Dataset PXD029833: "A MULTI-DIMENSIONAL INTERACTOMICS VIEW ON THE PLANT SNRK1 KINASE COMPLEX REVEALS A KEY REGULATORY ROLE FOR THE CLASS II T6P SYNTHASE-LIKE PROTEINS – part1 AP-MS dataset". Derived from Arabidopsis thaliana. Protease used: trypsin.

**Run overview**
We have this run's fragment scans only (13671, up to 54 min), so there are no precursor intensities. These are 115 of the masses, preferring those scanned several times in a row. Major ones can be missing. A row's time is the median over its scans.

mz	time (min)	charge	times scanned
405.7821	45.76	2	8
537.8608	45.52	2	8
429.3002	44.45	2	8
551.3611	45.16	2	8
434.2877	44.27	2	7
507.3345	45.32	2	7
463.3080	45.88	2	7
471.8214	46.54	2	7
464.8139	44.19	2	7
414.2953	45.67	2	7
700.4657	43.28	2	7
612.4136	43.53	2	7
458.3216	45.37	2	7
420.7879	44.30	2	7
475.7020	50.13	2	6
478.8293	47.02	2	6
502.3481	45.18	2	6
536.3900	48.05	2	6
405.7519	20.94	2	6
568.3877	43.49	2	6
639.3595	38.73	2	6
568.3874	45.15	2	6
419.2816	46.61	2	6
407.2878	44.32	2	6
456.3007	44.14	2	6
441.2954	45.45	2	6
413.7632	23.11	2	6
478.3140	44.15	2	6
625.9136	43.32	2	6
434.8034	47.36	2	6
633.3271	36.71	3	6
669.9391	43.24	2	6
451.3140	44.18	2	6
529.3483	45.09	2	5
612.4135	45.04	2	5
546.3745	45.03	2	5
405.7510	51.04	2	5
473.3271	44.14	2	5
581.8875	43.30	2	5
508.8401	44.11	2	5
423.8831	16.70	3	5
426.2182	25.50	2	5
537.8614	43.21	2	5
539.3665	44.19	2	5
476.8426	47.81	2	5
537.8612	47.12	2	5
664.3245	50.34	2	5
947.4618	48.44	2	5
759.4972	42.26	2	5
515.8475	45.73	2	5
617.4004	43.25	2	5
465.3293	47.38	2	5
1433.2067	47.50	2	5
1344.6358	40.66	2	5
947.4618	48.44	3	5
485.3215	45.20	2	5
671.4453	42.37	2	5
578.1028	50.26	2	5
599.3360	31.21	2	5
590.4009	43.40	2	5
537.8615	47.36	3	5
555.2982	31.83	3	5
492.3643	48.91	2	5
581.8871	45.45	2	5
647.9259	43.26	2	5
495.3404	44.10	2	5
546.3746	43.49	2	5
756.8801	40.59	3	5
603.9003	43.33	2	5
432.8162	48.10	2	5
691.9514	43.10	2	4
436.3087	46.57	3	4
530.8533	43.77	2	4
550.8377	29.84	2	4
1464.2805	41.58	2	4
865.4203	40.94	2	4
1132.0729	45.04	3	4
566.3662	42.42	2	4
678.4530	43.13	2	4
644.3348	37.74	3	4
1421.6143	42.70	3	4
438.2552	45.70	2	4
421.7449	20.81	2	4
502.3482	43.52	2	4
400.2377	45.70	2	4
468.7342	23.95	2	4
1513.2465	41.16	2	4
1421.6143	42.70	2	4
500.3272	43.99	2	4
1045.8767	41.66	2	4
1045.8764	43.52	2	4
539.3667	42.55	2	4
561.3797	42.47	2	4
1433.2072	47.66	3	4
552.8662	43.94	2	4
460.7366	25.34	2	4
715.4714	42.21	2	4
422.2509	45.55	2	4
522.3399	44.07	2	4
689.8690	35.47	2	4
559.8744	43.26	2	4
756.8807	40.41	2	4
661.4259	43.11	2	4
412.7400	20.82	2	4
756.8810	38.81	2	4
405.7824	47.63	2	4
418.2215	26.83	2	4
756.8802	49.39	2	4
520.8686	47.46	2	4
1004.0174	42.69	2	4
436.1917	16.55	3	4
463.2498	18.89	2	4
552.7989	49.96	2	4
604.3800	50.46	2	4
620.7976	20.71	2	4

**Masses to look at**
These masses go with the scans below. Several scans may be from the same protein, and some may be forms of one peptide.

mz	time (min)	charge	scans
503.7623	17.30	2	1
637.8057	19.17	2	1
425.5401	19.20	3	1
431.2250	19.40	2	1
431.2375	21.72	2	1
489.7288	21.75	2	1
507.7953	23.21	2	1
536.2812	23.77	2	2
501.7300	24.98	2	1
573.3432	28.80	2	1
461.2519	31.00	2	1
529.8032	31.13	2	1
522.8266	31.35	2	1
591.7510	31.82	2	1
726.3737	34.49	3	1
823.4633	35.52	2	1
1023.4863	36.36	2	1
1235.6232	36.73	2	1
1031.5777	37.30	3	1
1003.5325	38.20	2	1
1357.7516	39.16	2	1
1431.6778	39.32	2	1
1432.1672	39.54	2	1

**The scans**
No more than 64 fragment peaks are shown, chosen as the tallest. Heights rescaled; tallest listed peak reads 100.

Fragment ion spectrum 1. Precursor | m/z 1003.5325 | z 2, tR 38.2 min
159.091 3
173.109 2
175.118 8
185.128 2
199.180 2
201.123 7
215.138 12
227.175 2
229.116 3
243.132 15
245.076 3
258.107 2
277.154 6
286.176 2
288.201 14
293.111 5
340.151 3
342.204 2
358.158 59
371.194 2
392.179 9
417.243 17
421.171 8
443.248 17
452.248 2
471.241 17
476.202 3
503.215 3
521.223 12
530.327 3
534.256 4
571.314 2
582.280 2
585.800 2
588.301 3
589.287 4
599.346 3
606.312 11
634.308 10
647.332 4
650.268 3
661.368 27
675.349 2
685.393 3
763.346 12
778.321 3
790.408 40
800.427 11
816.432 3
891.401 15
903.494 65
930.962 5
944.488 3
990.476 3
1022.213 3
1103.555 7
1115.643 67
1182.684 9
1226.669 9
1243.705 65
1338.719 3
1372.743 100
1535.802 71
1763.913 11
Hits:
* LEDLYEQIVLEMIELR | 99%
Annotation: 175.12 = y(1) | 201.12 = DL-CO internal | 215.14 = a(2) | 229.12 = DL internal | 243.13 = b(2) | 245.08 = ED internal | 258.11 = EQ internal | 277.15 = LY internal | 288.20 = y(2) | 293.11 = YE internal | 340.15 = b(3)-H2O | 358.16 = b(3) | 392.18 = DLY internal | 417.24 = y(3) | 421.17 = YEQ internal | 443.25 = a(4) | 471.24 = b(4) | 503.22 = EMIE internal | 521.22 = EDLY internal | 530.33 = y(4) | 534.26 = LYEQ internal | 606.31 = a(5) | 634.31 = b(5) | 661.37 = y(5) | 763.35 = b(6) | 790.41 = y(6) | 816.43 = y(13)-NH3++ | 891.40 = b(7) | 903.49 = y(7) | 1103.56 = b(9) | 1115.64 = y(9) | 1226.67 = y(10)-NH3 | 1243.71 = y(10) | 1372.74 = y(11) | 1535.80 = y(12) | 1763.91 = y(14)

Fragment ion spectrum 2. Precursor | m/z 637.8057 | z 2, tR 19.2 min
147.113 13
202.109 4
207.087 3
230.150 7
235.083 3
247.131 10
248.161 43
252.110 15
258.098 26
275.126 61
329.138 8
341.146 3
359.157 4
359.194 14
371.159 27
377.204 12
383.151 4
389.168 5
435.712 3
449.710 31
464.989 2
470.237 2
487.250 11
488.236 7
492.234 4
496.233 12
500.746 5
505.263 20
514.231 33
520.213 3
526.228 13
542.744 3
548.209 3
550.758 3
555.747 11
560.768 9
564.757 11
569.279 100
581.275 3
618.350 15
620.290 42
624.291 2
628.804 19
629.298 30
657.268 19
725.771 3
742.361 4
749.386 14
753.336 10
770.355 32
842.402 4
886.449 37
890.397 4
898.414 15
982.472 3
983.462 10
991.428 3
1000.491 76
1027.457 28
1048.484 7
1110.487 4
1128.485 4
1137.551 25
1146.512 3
Hits:
* HHNHMIQETK | 99%
Annotation: 147.11 = y(1) | 230.15 = y(2)-H2O | 247.13 = a(2) | 248.16 = y(2) | 252.11 = HN internal | 275.13 = b(2) | 329.14 = b(5)++ | 341.15 = QET-H2O internal | 359.16 = QET internal | 359.19 = y(3)-H2O | 371.16 = b(3)-H2O | 377.20 = y(3) | 383.15 = NHM internal | 389.17 = b(3) | 449.71 = b(7)++ | 487.25 = y(4)-H2O | 488.24 = y(4)-NH3 | 492.23 = y(8)-NH3++ | 496.23 = NHMI internal | 500.75 = y(8)++ | 505.26 = y(4) | 514.23 = b(8)++ | 520.21 = HNHM internal | 526.23 = b(4) | 555.75 = b(9)-H2O++ | 560.77 = y(9)-NH3++ | 564.76 = b(9)++ | 569.28 = y(9)++ | 618.35 = y(5) | 628.80 = prec-H2O++ | 629.30 = prec-NH3++ | 657.27 = b(5) | 742.36 = a(6) | 749.39 = y(6) | 770.36 = b(6) | 886.45 = y(7) | 898.41 = b(7) | 982.47 = y(8)-H2O | 983.46 = y(8)-NH3 | 1000.49 = y(8) | 1027.46 = b(8) | 1110.49 = b(9)-H2O | 1137.55 = y(9)

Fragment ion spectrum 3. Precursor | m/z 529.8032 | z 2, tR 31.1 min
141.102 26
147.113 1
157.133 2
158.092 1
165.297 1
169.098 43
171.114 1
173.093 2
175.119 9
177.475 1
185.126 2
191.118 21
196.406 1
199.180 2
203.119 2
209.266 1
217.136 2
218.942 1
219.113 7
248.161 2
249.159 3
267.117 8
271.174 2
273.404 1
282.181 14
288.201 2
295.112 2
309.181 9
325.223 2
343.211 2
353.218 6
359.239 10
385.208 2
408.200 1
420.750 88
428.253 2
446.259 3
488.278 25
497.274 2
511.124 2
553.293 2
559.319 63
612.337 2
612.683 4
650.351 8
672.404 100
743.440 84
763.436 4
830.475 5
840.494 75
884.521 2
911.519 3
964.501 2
Hits:
* FAPALAEALR | 99%
Annotation: 141.10 = AP-CO internal | 158.09 = y(1)-NH3 | 169.10 = AP internal | 175.12 = y(1) | 191.12 = a(2) | 219.11 = b(2) | 271.17 = y(2)-NH3 | 282.18 = PAL internal | 288.20 = y(2) | 353.22 = APAL internal | 359.24 = y(3) | 385.21 = ALAE internal | 420.75 = y(8)++ | 488.28 = y(4) | 553.29 = PALAEA internal | 559.32 = y(5) | 672.40 = y(6) | 743.44 = y(7) | 840.49 = y(8)

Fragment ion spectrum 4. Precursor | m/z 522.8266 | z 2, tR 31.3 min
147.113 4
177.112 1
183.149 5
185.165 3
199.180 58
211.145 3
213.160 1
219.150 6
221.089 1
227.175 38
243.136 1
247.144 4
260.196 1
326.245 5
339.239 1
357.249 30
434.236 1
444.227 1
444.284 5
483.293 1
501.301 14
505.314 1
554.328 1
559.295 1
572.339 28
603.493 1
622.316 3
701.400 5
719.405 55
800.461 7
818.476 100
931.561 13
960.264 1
Hits:
* IIVFAGSPIK | 99%
Annotation: 147.11 = y(1) | 183.15 = PI-CO internal | 185.17 = IV-CO internal | 199.18 = a(2) | 211.15 = PI internal | 213.16 = IV internal | 219.15 = VF-CO internal | 227.18 = b(2) | 247.14 = VF internal | 260.20 = y(2) | 326.25 = b(3) | 339.24 = y(3)-H2O | 357.25 = y(3) | 444.28 = y(4) | 483.29 = y(5)-H2O | 501.30 = y(5) | 554.33 = y(6)-H2O | 572.34 = y(6) | 701.40 = y(7)-H2O | 719.41 = y(7) | 800.46 = y(8)-H2O | 818.48 = y(8) | 931.56 = y(9)

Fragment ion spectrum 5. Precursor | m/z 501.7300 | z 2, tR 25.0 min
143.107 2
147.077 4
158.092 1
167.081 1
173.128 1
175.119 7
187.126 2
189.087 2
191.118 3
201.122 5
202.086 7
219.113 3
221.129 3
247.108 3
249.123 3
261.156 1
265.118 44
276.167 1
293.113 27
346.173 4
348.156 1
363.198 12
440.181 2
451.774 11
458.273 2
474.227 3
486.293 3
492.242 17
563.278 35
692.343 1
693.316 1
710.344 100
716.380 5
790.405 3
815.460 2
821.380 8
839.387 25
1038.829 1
Hits:
* YEFAESTR | 99%
Annotation: 158.09 = y(1)-NH3 | 175.12 = y(1) | 189.09 = ST internal | 191.12 = FA-CO internal | 219.11 = FA internal | 265.12 = a(2) | 276.17 = y(2) | 293.11 = b(2) | 346.17 = y(3)-NH3 | 348.16 = EFA internal | 363.20 = y(3) | 440.18 = b(3) | 474.23 = y(4)-H2O | 492.24 = y(4) | 563.28 = y(5) | 693.32 = y(6)-NH3 | 710.34 = y(6) | 821.38 = y(7)-H2O | 839.39 = y(7)

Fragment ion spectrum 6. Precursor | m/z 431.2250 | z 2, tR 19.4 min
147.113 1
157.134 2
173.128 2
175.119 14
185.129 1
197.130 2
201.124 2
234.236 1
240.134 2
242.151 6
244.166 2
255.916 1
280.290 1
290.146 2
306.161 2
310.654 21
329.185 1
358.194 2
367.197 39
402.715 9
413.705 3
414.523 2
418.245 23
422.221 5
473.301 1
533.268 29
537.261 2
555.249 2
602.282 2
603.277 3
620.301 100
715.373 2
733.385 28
Hits:
* GALSDKDR | 99%
Annotation: 157.13 = AL-CO internal | 173.13 = LS-CO internal | 175.12 = y(1) | 185.13 = AL internal | 201.12 = LS internal | 242.15 = b(3) | 290.15 = y(2) | 310.65 = y(5)++ | 329.19 = b(4) | 358.19 = y(6)-H2O++ | 367.20 = y(6)++ | 402.72 = y(7)++ | 418.25 = y(3) | 422.22 = prec-H2O++ | 533.27 = y(4) | 603.28 = y(5)-NH3 | 620.30 = y(5) | 715.37 = y(6)-H2O | 733.39 = y(6)

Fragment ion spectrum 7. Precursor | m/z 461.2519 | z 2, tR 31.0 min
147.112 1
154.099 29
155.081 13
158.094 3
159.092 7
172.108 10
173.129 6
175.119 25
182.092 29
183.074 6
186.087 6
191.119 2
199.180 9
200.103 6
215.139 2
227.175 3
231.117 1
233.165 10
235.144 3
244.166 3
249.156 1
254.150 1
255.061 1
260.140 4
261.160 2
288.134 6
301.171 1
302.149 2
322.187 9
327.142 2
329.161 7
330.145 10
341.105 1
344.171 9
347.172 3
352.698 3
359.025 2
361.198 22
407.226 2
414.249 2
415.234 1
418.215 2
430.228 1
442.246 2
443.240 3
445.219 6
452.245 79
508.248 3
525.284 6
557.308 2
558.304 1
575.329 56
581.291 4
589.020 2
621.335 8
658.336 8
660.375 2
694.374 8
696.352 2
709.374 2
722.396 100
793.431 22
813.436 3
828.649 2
Hits:
* QAFLTWR | 98%
Annotation: 158.09 = y(1)-NH3 | 159.09 = Imm-W | 172.11 = a(2) | 175.12 = y(1) | 182.09 = b(2)-H2O | 183.07 = b(2)-NH3 | 200.10 = b(2) | 215.14 = LT internal | 233.17 = FL-CO internal | 260.14 = TW-CO internal | 261.16 = FL internal | 288.13 = TW internal | 329.16 = b(3)-H2O | 330.15 = b(3)-NH3 | 344.17 = y(2)-NH3 | 347.17 = b(3) | 352.70 = y(5)-H2O++ | 361.20 = y(2) | 442.25 = b(4)-H2O | 445.22 = y(3)-NH3 | 452.25 = prec-H2O++ | 558.30 = y(4)-NH3 | 575.33 = y(4) | 722.40 = y(5) | 793.43 = y(6)

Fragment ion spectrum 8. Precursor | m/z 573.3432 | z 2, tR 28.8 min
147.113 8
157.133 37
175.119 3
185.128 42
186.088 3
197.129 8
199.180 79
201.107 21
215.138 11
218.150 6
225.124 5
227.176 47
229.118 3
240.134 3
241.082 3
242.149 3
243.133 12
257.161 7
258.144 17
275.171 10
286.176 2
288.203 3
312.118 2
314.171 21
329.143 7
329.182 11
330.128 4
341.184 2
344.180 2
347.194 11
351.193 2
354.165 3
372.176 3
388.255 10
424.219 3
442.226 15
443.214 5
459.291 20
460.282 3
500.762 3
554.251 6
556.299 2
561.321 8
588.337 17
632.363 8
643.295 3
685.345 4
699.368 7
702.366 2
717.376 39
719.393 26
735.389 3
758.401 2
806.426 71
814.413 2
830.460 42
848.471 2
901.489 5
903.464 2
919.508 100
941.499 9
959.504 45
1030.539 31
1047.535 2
Hits:
* LIISSATIEAK | 99%
Annotation: 147.11 = y(1) | 197.13 = TI-H2O internal | 199.18 = a(2) | 215.14 = TI internal | 218.15 = y(2) | 225.12 = IE-H2O internal | 227.18 = b(2) | 243.13 = IE internal | 286.18 = ATI internal | 329.18 = y(3)-H2O | 344.18 = TIE internal | 347.19 = y(3) | 351.19 = y(7)-H2O++ | 561.32 = y(5) | 632.36 = y(6) | 702.37 = y(7)-NH3 | 719.39 = y(7) | 806.43 = y(8) | 919.51 = y(9)
Probable co-eluting peptide: LAELEEALQK (2+), giving 185.13 = b(2) | 275.17 = y(2) | 314.17 = b(3) | 388.26 = y(3) | 459.29 = y(4) | 556.30 = b(5) | 588.34 = y(5) | 685.35 = b(6) | 717.38 = y(6) | 830.46 = y(7) | 959.50 = y(8) | 1030.54 = y(9)

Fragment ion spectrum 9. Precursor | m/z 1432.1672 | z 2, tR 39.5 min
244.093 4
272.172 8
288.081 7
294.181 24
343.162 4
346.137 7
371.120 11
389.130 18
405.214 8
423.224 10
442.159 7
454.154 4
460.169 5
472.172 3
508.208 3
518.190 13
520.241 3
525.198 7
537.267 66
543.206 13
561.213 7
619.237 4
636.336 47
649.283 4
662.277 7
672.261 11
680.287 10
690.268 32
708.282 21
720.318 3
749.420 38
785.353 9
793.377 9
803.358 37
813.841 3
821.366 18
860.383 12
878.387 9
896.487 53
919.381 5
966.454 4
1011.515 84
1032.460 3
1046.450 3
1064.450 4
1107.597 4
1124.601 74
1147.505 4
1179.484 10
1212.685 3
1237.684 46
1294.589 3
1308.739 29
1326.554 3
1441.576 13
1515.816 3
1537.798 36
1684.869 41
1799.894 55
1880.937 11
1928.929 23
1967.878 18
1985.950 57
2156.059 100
Hits:
* ATN(+0.98)GDTFLGGEDFDNALLDFLVNEFK | 90%
Annotation: 244.09 = NE internal | 288.08 = N(+0.98)GD internal | 294.18 = y(2) | 343.16 = VNE internal | 389.13 = TN(+0.98)GD internal | 405.21 = y(3)-H2O | 423.22 = y(3) | 442.16 = b(5)-H2O | 460.17 = b(5) | 520.24 = y(4)-NH3 | 537.27 = y(4) | 543.21 = b(6)-H2O | 561.21 = b(6) | 636.34 = y(5) | 680.29 = a(7) | 690.27 = b(7)-H2O | 708.28 = b(7) | 749.42 = y(6) | 793.38 = a(8) | 803.36 = b(8)-H2O | 821.37 = b(8) | 860.38 = b(9)-H2O | 878.39 = b(9) | 896.49 = y(7) | 1011.52 = y(8) | 1046.45 = b(11)-H2O | 1064.45 = b(11) | 1124.60 = y(9) | 1179.48 = b(12) | 1237.68 = y(10) | 1326.55 = b(13) | 1441.58 = b(14) | 1537.80 = y(13) | 1684.87 = y(14) | 1799.89 = y(15) | 1928.93 = y(16) | 1985.95 = y(17) | 2156.06 = y(19)

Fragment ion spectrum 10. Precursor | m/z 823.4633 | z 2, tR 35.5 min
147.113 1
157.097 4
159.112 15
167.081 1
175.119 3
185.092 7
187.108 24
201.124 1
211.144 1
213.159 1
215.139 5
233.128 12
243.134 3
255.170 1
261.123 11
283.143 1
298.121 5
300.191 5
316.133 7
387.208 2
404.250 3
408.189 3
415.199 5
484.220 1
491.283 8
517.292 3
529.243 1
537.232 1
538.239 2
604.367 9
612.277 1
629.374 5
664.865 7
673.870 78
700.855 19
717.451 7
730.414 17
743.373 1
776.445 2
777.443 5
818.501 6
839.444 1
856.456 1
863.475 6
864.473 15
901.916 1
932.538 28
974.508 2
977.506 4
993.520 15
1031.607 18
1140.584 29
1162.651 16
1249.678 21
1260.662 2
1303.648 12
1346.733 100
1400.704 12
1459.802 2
Hits:
* SVIPSMVNTLLSSGLK | 99%
Annotation: 147.11 = y(1) | 157.10 = PS-CO internal | 159.11 = a(2) | 167.08 = PS-H2O internal | 185.09 = PS internal | 187.11 = b(2) | 201.12 = LS internal | 211.14 = IP internal | 213.16 = VI internal | 215.14 = TL internal | 298.12 = PSM-H2O internal | 300.19 = b(3) | 316.13 = PSM internal | 404.25 = y(4) | 415.20 = PSMV internal | 491.28 = y(5) | 529.24 = PSMVN internal | 604.37 = y(6) | 664.87 = y(13)-H2O++ | 673.87 = y(13)++ | 717.45 = y(7) | 730.41 = y(14)++ | 818.50 = y(8) | 932.54 = y(9) | 1031.61 = y(10) | 1162.65 = y(11) | 1249.68 = y(12) | 1346.73 = y(13)

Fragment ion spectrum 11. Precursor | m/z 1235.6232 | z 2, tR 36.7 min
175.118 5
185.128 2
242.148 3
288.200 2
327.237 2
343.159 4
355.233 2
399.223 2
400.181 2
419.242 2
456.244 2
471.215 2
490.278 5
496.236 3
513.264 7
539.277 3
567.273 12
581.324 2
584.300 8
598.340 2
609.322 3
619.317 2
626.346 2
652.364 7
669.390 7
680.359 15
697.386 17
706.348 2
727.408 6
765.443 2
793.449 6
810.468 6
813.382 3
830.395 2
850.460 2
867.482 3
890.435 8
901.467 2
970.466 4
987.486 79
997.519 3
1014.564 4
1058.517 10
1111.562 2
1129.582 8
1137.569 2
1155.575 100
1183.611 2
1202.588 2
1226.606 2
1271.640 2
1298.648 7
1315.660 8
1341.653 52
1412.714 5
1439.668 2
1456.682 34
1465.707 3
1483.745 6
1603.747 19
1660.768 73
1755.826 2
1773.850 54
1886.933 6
Hits:
* ALGIDNILGFDWPAPPSSEAMIR | 99%
Annotation: 175.12 = y(1) | 185.13 = b(2) | 242.15 = b(3) | 288.20 = y(2) | 327.24 = a(4) | 343.16 = IDN internal | 355.23 = b(4) | 399.22 = LGID internal | 400.18 = GIDN internal | 419.24 = y(3) | 456.24 = IDNI internal | 490.28 = y(4) | 567.27 = b(6)-NH3 | 584.30 = b(6) | 619.32 = y(5) | 669.39 = a(7) | 680.36 = b(7)-NH3 | 697.39 = b(7) | 706.35 = y(6) | 810.47 = b(8) | 850.46 = b(9)-NH3 | 867.48 = b(9) | 890.44 = y(8) | 970.47 = y(9)-NH3 | 987.49 = y(9) | 1014.56 = b(10) | 1058.52 = y(10) | 1111.56 = b(11)-H2O | 1129.58 = b(11) | 1137.57 = y(11)-H2O | 1155.58 = y(11) | 1226.61 = prec-H2O++ | 1315.66 = b(12) | 1341.65 = y(12) | 1412.71 = b(13) | 1456.68 = y(13) | 1483.75 = b(14) | 1603.75 = y(14) | 1660.77 = y(15) | 1755.83 = y(16)-H2O | 1773.85 = y(16) | 1886.93 = y(17)

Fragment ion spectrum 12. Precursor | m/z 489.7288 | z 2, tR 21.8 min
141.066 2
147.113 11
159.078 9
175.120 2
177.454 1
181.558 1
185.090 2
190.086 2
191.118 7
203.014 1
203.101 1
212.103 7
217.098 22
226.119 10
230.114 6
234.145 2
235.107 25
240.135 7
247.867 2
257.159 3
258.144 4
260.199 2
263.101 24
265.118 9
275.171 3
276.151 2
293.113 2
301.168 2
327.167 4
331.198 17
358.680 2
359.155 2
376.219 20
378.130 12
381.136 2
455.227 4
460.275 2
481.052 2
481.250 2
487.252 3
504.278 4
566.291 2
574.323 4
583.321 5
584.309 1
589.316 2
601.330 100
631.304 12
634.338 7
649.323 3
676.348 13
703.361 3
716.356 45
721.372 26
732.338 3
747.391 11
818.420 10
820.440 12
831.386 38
Hits:
* FDDPQTQK | 99%
Annotation: 147.11 = y(1) | 212.10 = QT-H2O internal | 226.12 = PQ internal | 230.11 = QT internal | 235.11 = a(2) | 257.16 = y(2)-H2O | 258.14 = y(2)-NH3 | 263.10 = b(2) | 275.17 = y(2) | 301.17 = y(5)++ | 327.17 = PQT internal | 358.68 = y(6)++ | 376.22 = y(3) | 378.13 = b(3) | 455.23 = PQTQ internal | 487.25 = y(4)-NH3 | 504.28 = y(4) | 583.32 = y(5)-H2O | 584.31 = y(5)-NH3 | 601.33 = y(5) | 716.36 = y(6) | 831.39 = y(7)

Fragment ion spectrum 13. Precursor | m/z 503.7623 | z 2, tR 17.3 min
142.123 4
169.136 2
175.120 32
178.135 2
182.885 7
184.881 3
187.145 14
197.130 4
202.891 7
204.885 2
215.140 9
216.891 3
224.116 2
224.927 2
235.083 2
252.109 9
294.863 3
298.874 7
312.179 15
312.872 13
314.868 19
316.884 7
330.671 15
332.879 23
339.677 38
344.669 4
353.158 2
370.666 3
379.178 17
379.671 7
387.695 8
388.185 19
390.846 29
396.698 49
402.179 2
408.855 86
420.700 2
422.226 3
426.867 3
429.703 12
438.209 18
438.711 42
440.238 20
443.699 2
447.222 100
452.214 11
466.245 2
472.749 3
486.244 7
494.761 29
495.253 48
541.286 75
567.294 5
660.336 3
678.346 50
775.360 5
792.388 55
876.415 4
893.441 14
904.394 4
Hits:
* ITNHTQHR | 99%
Annotation: 175.12 = y(1) | 187.15 = a(2) | 197.13 = b(2)-H2O | 215.14 = b(2) | 224.12 = NH-CO internal | 252.11 = NH internal | 312.18 = y(2) | 330.67 = y(5)-H2O++ | 339.68 = y(5)++ | 353.16 = TNH internal | 387.70 = y(6)-H2O++ | 388.19 = y(6)-NH3++ | 396.70 = y(6)++ | 422.23 = y(3)-H2O | 438.71 = y(7)-NH3++ | 440.24 = y(3) | 447.22 = y(7)++ | 466.25 = b(4) | 494.76 = prec-H2O++ | 495.25 = prec-NH3++ | 541.29 = y(4) | 567.29 = b(5) | 660.34 = y(5)-H2O | 678.35 = y(5) | 775.36 = y(6)-NH3 | 792.39 = y(6) | 876.42 = y(7)-NH3 | 893.44 = y(7)

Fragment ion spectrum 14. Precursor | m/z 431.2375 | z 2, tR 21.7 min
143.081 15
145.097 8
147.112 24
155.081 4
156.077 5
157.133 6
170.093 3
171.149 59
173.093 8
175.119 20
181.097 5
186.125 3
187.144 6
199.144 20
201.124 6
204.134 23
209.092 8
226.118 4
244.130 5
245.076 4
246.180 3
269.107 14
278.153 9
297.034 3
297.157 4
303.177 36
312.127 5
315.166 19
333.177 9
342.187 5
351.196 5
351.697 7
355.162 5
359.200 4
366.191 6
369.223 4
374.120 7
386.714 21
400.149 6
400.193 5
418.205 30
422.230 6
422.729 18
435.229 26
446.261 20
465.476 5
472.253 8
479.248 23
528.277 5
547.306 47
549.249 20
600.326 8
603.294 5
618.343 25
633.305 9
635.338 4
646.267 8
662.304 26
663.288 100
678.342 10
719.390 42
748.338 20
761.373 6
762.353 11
Hits:
* AATATLEGK | 99%
Annotation: 143.08 = b(2) | 147.11 = y(1) | 186.13 = y(2)-H2O | 204.13 = y(2) | 226.12 = b(3)-H2O | 244.13 = b(3) | 297.16 = b(4)-H2O | 315.17 = b(4) | 333.18 = y(3) | 351.20 = y(7)-H2O++ | 386.71 = y(8)-H2O++ | 422.23 = prec-H2O++ | 422.73 = prec-NH3++ | 446.26 = y(4) | 547.31 = y(5) | 618.34 = y(6) | 719.39 = y(7)

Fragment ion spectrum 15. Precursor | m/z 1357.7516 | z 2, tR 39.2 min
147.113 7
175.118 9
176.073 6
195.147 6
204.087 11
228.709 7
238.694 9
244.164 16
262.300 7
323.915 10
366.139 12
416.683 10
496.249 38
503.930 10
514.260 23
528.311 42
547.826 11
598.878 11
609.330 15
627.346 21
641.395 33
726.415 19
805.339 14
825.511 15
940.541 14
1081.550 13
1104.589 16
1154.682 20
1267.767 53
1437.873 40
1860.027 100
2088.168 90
Hits:
* LGSAGGALVETFSSGILTLDLALGGGLPK | 90%
Annotation: 147.11 = y(1) | 244.16 = y(2) | 496.25 = b(7)-H2O | 514.26 = b(7) | 528.31 = y(6) | 609.33 = b(8)-H2O | 627.35 = b(8) | 641.40 = y(7) | 726.42 = b(9) | 825.51 = y(9) | 940.54 = y(10) | 1154.68 = y(12) | 1267.77 = y(13) | 1437.87 = y(15) | 1860.03 = y(19) | 2088.17 = y(21)

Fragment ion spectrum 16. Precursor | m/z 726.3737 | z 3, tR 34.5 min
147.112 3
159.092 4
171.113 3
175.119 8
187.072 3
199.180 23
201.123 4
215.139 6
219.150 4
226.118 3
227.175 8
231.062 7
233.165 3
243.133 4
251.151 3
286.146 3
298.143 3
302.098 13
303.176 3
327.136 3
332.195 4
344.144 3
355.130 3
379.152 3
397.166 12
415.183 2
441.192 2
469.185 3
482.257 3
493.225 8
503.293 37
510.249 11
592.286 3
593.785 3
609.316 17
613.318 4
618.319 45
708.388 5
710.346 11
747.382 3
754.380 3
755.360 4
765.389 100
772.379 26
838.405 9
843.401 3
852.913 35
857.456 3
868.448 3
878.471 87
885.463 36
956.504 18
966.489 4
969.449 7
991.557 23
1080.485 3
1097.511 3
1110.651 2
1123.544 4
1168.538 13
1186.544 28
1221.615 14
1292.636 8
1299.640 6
Hits:
* QMHIVYLAN(+0.98)DILFDSLQR | 95%
Annotation: 175.12 = y(1) | 187.07 = AN(+0.98) internal | 199.18 = IL-CO internal | 201.12 = SL internal | 227.18 = IL internal | 231.06 = N(+0.98)D internal | 251.15 = HI internal | 286.15 = y(2)-NH3 | 302.10 = AN(+0.98)D internal | 303.18 = y(2) | 344.14 = N(+0.98)DI internal | 379.15 = b(3)-H2O | 397.17 = b(3) | 415.18 = LAN(+0.98)D internal | 482.26 = a(4) | 493.23 = b(4)-NH3 | 503.29 = y(4) | 510.25 = b(4) | 592.29 = b(5)-NH3 | 593.79 = b(10)++ | 609.32 = b(5) | 618.32 = y(5) | 747.38 = y(6)-H2O | 754.38 = b(6)-H2O | 755.36 = b(6)-NH3 | 765.39 = y(6) | 772.38 = b(6) | 868.45 = b(7)-NH3 | 878.47 = y(7) | 885.46 = b(7) | 956.50 = b(8) | 991.56 = y(8) | 1168.54 = b(10)-H2O | 1186.54 = b(10) | 1221.62 = y(10) | 1292.64 = y(11) | 1299.64 = b(11)

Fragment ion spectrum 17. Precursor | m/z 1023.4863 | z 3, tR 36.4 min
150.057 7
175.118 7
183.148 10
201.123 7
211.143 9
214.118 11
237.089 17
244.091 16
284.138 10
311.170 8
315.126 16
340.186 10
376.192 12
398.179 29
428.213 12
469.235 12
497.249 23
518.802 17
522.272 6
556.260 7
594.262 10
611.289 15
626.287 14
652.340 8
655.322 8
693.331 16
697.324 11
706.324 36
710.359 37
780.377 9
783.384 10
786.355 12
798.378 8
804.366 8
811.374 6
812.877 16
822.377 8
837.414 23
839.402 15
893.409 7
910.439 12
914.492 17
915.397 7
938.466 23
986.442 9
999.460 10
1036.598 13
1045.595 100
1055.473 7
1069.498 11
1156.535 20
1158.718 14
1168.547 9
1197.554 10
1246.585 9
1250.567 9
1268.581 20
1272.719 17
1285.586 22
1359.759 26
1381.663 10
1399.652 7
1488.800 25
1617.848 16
Hits:
* KKNGFEYSDQVSSDLSGQEVFVDMMAR as its M+1 isotope | 25%
* GFGFITFDEKKAMDEAIAAM(+15.99)NGMDLDGR as its M+2 isotope | 10%
More than one sequence is compatible with the scan.
Annotation for the first candidate: 175.12 = y(1) | 893.41 = b(16)++ | 1069.50 = b(9) | 1197.55 = b(10)

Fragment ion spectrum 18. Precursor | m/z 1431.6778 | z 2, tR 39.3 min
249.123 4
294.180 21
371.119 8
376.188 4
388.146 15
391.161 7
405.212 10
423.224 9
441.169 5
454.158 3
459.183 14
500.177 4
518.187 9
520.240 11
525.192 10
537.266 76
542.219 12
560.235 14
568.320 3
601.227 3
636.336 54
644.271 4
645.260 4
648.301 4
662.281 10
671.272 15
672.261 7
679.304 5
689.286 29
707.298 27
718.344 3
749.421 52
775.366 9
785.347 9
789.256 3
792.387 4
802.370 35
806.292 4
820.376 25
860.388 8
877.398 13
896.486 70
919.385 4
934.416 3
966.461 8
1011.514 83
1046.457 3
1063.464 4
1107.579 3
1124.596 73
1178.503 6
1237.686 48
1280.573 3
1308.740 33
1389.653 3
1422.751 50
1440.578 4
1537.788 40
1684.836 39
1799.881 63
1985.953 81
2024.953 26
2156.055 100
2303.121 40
Against scan 9, the neutral mass is about 0.98 Da lighter. Recurring here: that scan's y(8), y(9), y(10), y(13), y(14), y(15), y(17) and y(19). Shifted by that mass: that scan's b(5) to 459.18, b(6) to 560.24, b(7) to 707.30, b(8) to 820.38, b(9) to 877.40.
Hits:
* ATNGDTFLGGEDFDNALLDFLVNEFK | 99%
Annotation: 249.12 = TF internal | 294.18 = y(2) | 376.19 = LDF internal | 388.15 = TNGD internal | 391.16 = NEF internal | 405.21 = y(3)-H2O | 423.22 = y(3) | 441.17 = b(5)-H2O | 459.18 = b(5) | 520.24 = y(4)-NH3 | 537.27 = y(4) | 542.22 = b(6)-H2O | 560.24 = b(6) | 636.34 = y(5) | 679.30 = a(7) | 689.29 = b(7)-H2O | 707.30 = b(7) | 749.42 = y(6) | 792.39 = a(8) | 802.37 = b(8)-H2O | 820.38 = b(8) | 860.39 = b(9)-NH3 | 877.40 = b(9) | 896.49 = y(7) | 934.42 = b(10) | 1011.51 = y(8) | 1046.46 = b(11)-NH3 | 1063.46 = b(11) | 1107.58 = y(9)-NH3 | 1124.60 = y(9) | 1178.50 = b(12) | 1237.69 = y(10) | 1308.74 = y(11) | 1422.75 = y(12) | 1440.58 = b(14) | 1537.79 = y(13) | 1684.84 = y(14) | 1799.88 = y(15) | 1985.95 = y(17) | 2024.95 = y(18)-H2O | 2156.06 = y(19) | 2303.12 = y(20)

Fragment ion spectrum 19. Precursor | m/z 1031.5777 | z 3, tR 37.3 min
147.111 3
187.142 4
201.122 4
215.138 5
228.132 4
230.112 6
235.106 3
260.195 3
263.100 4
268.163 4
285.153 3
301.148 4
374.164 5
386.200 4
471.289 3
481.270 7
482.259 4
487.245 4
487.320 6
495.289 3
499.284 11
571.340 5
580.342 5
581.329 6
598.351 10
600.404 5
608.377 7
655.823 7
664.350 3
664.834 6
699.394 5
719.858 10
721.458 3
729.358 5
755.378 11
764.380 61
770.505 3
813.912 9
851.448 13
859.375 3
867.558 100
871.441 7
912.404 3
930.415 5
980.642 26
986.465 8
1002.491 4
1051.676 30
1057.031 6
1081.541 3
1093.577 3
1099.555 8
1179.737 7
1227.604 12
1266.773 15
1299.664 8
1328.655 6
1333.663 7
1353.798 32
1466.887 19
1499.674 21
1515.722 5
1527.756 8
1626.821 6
Hits:
* TIGNIVTGDDIQTQAVISSQALPGLLNLLK | 99%
Annotation: 147.11 = y(1) | 187.14 = y(3)++ | 201.12 = VT internal | 215.14 = b(2) | 228.13 = NI internal | 230.11 = QT internal | 260.20 = y(2) | 268.16 = LPG internal | 285.15 = IGN internal | 301.15 = TQA internal | 374.16 = SSQA internal | 386.20 = b(4) | 471.29 = a(5) | 481.27 = b(5)-H2O | 482.26 = b(5)-NH3 | 487.32 = y(4) | 495.29 = PGLLN internal | 499.28 = b(5) | 580.34 = b(6)-H2O | 581.33 = b(6)-NH3 | 598.35 = b(6) | 600.40 = y(5) | 699.39 = b(7) | 770.51 = y(7) | 867.56 = y(8) | 871.44 = b(9) | 980.64 = y(9) | 986.47 = b(10) | 1051.68 = y(10) | 1081.54 = b(11)-H2O | 1099.56 = b(11) | 1179.74 = y(11) | 1227.60 = b(12) | 1266.77 = y(12) | 1328.66 = b(13) | 1353.80 = y(13) | 1466.89 = y(14) | 1527.76 = b(15) | 1626.82 = b(16)

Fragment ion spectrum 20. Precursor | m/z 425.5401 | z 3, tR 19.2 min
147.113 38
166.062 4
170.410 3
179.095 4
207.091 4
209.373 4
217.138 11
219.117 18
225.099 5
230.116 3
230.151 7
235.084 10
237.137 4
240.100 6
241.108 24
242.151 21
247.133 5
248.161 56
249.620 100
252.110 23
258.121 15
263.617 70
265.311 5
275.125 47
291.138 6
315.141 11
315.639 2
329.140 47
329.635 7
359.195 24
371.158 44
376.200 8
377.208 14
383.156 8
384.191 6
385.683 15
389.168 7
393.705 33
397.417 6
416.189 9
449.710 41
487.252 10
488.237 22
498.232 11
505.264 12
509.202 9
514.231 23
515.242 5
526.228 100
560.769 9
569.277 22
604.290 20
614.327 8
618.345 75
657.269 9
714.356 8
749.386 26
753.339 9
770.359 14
Same neutral mass as scan 2, at another charge and at about the same time. Recurring here: that scan's b(8)++, y(1), y(2), y(3), y(4), y(5), y(6) and y(9)++.
Hits:
* HHNHMIQETK | 99%
Annotation: 147.11 = y(1) | 230.15 = y(2)-H2O | 242.15 = IQ internal | 247.13 = a(2) | 248.16 = y(2) | 252.11 = HN internal | 263.62 = b(4)++ | 275.13 = b(2) | 329.14 = b(5)++ | 359.20 = y(3)-H2O | 371.16 = b(3)-H2O | 377.21 = y(3) | 385.68 = b(6)++ | 389.17 = b(3) | 449.71 = b(7)++ | 487.25 = y(4)-H2O | 488.24 = y(4)-NH3 | 498.23 = a(4) | 505.26 = y(4) | 509.20 = b(4)-NH3 | 514.23 = b(8)++ | 526.23 = b(4) | 560.77 = y(9)-NH3++ | 569.28 = y(9)++ | 618.35 = y(5) | 657.27 = b(5) | 749.39 = y(6) | 770.36 = b(6)

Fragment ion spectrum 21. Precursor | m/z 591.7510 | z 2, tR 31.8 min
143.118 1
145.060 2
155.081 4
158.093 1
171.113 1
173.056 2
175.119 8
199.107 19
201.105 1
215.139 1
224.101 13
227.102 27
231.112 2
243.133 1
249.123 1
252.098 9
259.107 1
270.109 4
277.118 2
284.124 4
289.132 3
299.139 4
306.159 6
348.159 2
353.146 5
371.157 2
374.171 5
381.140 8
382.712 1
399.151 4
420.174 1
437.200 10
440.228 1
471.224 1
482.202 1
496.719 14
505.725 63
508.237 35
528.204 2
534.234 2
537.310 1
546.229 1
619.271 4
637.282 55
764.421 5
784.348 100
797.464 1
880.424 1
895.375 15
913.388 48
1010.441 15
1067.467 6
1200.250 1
Hits:
* N(+0.98)GPEFEAMMR | 99%
Annotation: 145.06 = a(2) | 155.08 = GP internal | 158.09 = y(1)-NH3 | 173.06 = b(2) | 175.12 = y(1) | 199.11 = PE-CO internal | 227.10 = PE internal | 249.12 = EF-CO internal | 252.10 = b(3)-H2O | 259.11 = EF-H2O internal | 270.11 = b(3) | 277.12 = EF internal | 284.12 = GPE internal | 289.13 = y(2)-NH3 | 306.16 = y(2) | 371.16 = a(4) | 374.17 = PEF internal | 381.14 = b(4)-H2O | 399.15 = b(4) | 420.17 = y(3)-NH3 | 437.20 = y(3) | 496.72 = y(8)-H2O++ | 505.73 = y(8)++ | 508.24 = y(4) | 528.20 = b(5)-H2O | 534.23 = y(9)++ | 619.27 = y(5)-H2O | 637.28 = y(5) | 784.35 = y(6) | 895.38 = y(7)-H2O | 913.39 = y(7) | 1010.44 = y(8) | 1067.47 = y(9)

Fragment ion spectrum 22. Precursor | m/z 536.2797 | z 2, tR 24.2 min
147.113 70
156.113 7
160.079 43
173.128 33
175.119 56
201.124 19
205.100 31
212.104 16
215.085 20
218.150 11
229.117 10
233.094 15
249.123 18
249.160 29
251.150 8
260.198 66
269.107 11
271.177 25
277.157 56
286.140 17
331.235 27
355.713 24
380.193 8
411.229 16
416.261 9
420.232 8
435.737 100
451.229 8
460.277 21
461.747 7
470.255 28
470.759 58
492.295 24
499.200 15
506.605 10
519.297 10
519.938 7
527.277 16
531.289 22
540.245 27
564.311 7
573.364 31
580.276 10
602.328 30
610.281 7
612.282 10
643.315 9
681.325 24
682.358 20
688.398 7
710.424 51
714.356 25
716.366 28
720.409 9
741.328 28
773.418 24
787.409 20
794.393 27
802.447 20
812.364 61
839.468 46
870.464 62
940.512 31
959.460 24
Hits:
* MTEHLEAIK | 99%
Annotation: 147.11 = y(1) | 205.10 = a(2) | 215.09 = b(2)-H2O | 233.09 = b(2) | 251.15 = HL internal | 260.20 = y(2) | 331.24 = y(3) | 355.71 = y(6)++ | 380.19 = EHL internal | 411.23 = y(7)-H2O++ | 420.23 = y(7)++ | 451.23 = HLEA internal | 460.28 = y(4) | 461.75 = y(8)-H2O++ | 470.76 = y(8)++ | 499.20 = b(4) | 527.28 = prec-H2O++ | 573.36 = y(5) | 612.28 = b(5) | 710.42 = y(6) | 741.33 = b(6) | 812.36 = b(7) | 839.47 = y(7) | 940.51 = y(8)

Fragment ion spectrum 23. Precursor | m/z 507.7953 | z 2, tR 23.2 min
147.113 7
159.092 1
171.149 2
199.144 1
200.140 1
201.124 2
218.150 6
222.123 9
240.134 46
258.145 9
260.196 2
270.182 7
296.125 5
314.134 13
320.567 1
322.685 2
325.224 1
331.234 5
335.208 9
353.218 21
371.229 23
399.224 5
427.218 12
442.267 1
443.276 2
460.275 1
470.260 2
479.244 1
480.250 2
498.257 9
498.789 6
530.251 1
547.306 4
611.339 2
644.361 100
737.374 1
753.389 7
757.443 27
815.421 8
Hits:
* EKIPSEIAK | 99%
Annotation: 147.11 = y(1) | 200.14 = y(2)-H2O | 201.12 = y(2)-NH3 | 218.15 = y(2) | 240.13 = b(2)-H2O | 258.15 = b(2) | 296.13 = PSE-H2O internal | 314.13 = PSE internal | 322.69 = y(6)++ | 331.23 = y(3) | 353.22 = b(3)-H2O | 371.23 = b(3) | 399.22 = b(7)++ | 427.22 = IPSE internal | 442.27 = y(4)-H2O | 443.28 = y(8)++ | 460.28 = y(4) | 498.26 = PSEIA internal | 498.79 = prec-H2O++ | 547.31 = y(5) | 644.36 = y(6) | 757.44 = y(7)

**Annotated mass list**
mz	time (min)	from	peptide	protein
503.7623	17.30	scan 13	ITNHTQHR	EIF(ISO)4G2
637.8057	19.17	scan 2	HHNHMIQETK	LSG1-1
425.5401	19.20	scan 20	HHNHMIQETK	LSG1-1
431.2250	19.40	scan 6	GALSDKDR	EIF(ISO)4G2
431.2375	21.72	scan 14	AATATLEGK	LSG1-1 (or a close relative)
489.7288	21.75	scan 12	FDDPQTQK	HSP70-10 (or a close relative)
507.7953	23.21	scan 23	EKIPSEIAK	HSP70-10
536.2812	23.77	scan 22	MTEHLEAIK	LSG1-1
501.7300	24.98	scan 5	YEFAESTR	HSP90-5
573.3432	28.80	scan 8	LIISSATIEAK	At4g18465 (or a close relative)
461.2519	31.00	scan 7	QAFLTWR	LSG1-1
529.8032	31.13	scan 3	FAPALAEALR	SWAP1
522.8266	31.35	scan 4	IIVFAGSPIK	RPN10
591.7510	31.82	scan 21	N(+0.98)GPEFEAMMR	SWAP1
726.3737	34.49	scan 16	QMHIVYLAN(+0.98)DILFDSLQR	SWAP1
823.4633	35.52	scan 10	SVIPSMVNTLLSSGLK	Adenylyl cyclase (Q1JPP0)
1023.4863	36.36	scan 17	KKNGFEYSDQVSSDLSGQEVFVDMMAR as its M+1 isotope (only a guess)	-
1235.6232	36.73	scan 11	ALGIDNILGFDWPAPPSSEAMIR	At4g18465
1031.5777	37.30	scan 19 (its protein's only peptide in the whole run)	TIGNIVTGDDIQTQAVISSQALPGLLNLLK	Importin subunit alpha (A0A178WGP2) (rests on one peptide)
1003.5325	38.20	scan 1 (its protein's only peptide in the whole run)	LEDLYEQIVLEMIELR	SMU1 (rests on one peptide)
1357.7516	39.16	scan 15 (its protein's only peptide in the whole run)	LGSAGGALVETFSSGILTLDLALGGGLPK	RECA (rests on one peptide)
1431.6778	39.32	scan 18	ATNGDTFLGGEDFDNALLDFLVNEFK	HSP70-10
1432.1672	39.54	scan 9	ATN(+0.98)GDTFLGGEDFDNALLDFLVNEFK	HSP70-10

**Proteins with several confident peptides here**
- Scans 2, 7, 14, 20 and 22: 4 peptides of GTPase LSG1-1 (LSG1-1, Q9SHS8). These scans cover residues 16-25, 128-134, 237-245 and 382-390 of its 537 residues. 1 of the peptides could also come from a close relative.
- Scans 3, 16 and 21: 3 peptides of SUPPRESSOR-OF-WHITE-APRICOT/SURP RNA-binding domain containing protein 1 (SWAP1, O49570). These scans cover residues 140-149, 302-311 and 323-340 of its 650 residues.
- Scans 6 and 13: 2 peptides of Eukaryotic translation initiation factor isoform 4G-2 (EIF(ISO)4G2, O82233). These scans cover residues 104-111 and 166-173 of its 747 residues.
- Scans 8 and 11: 2 peptides of Probable pre-mRNA-splicing factor ATP-dependent RNA helicase DEAH9 (At4g18465, F4JRJ6). These scans cover residues 198-208 and 436-458 of its 695 residues. 1 of the peptides could also come from a close relative.
- Scans 9, 12, 18 and 23: 3 peptides of Heat shock 70 kDa protein 10, mitochondrial (HSP70-10, Q9LDZ0). These scans cover residues 132-139, 269-294 and 604-612 of its 682 residues. 1 of the peptides could also come from a close relative.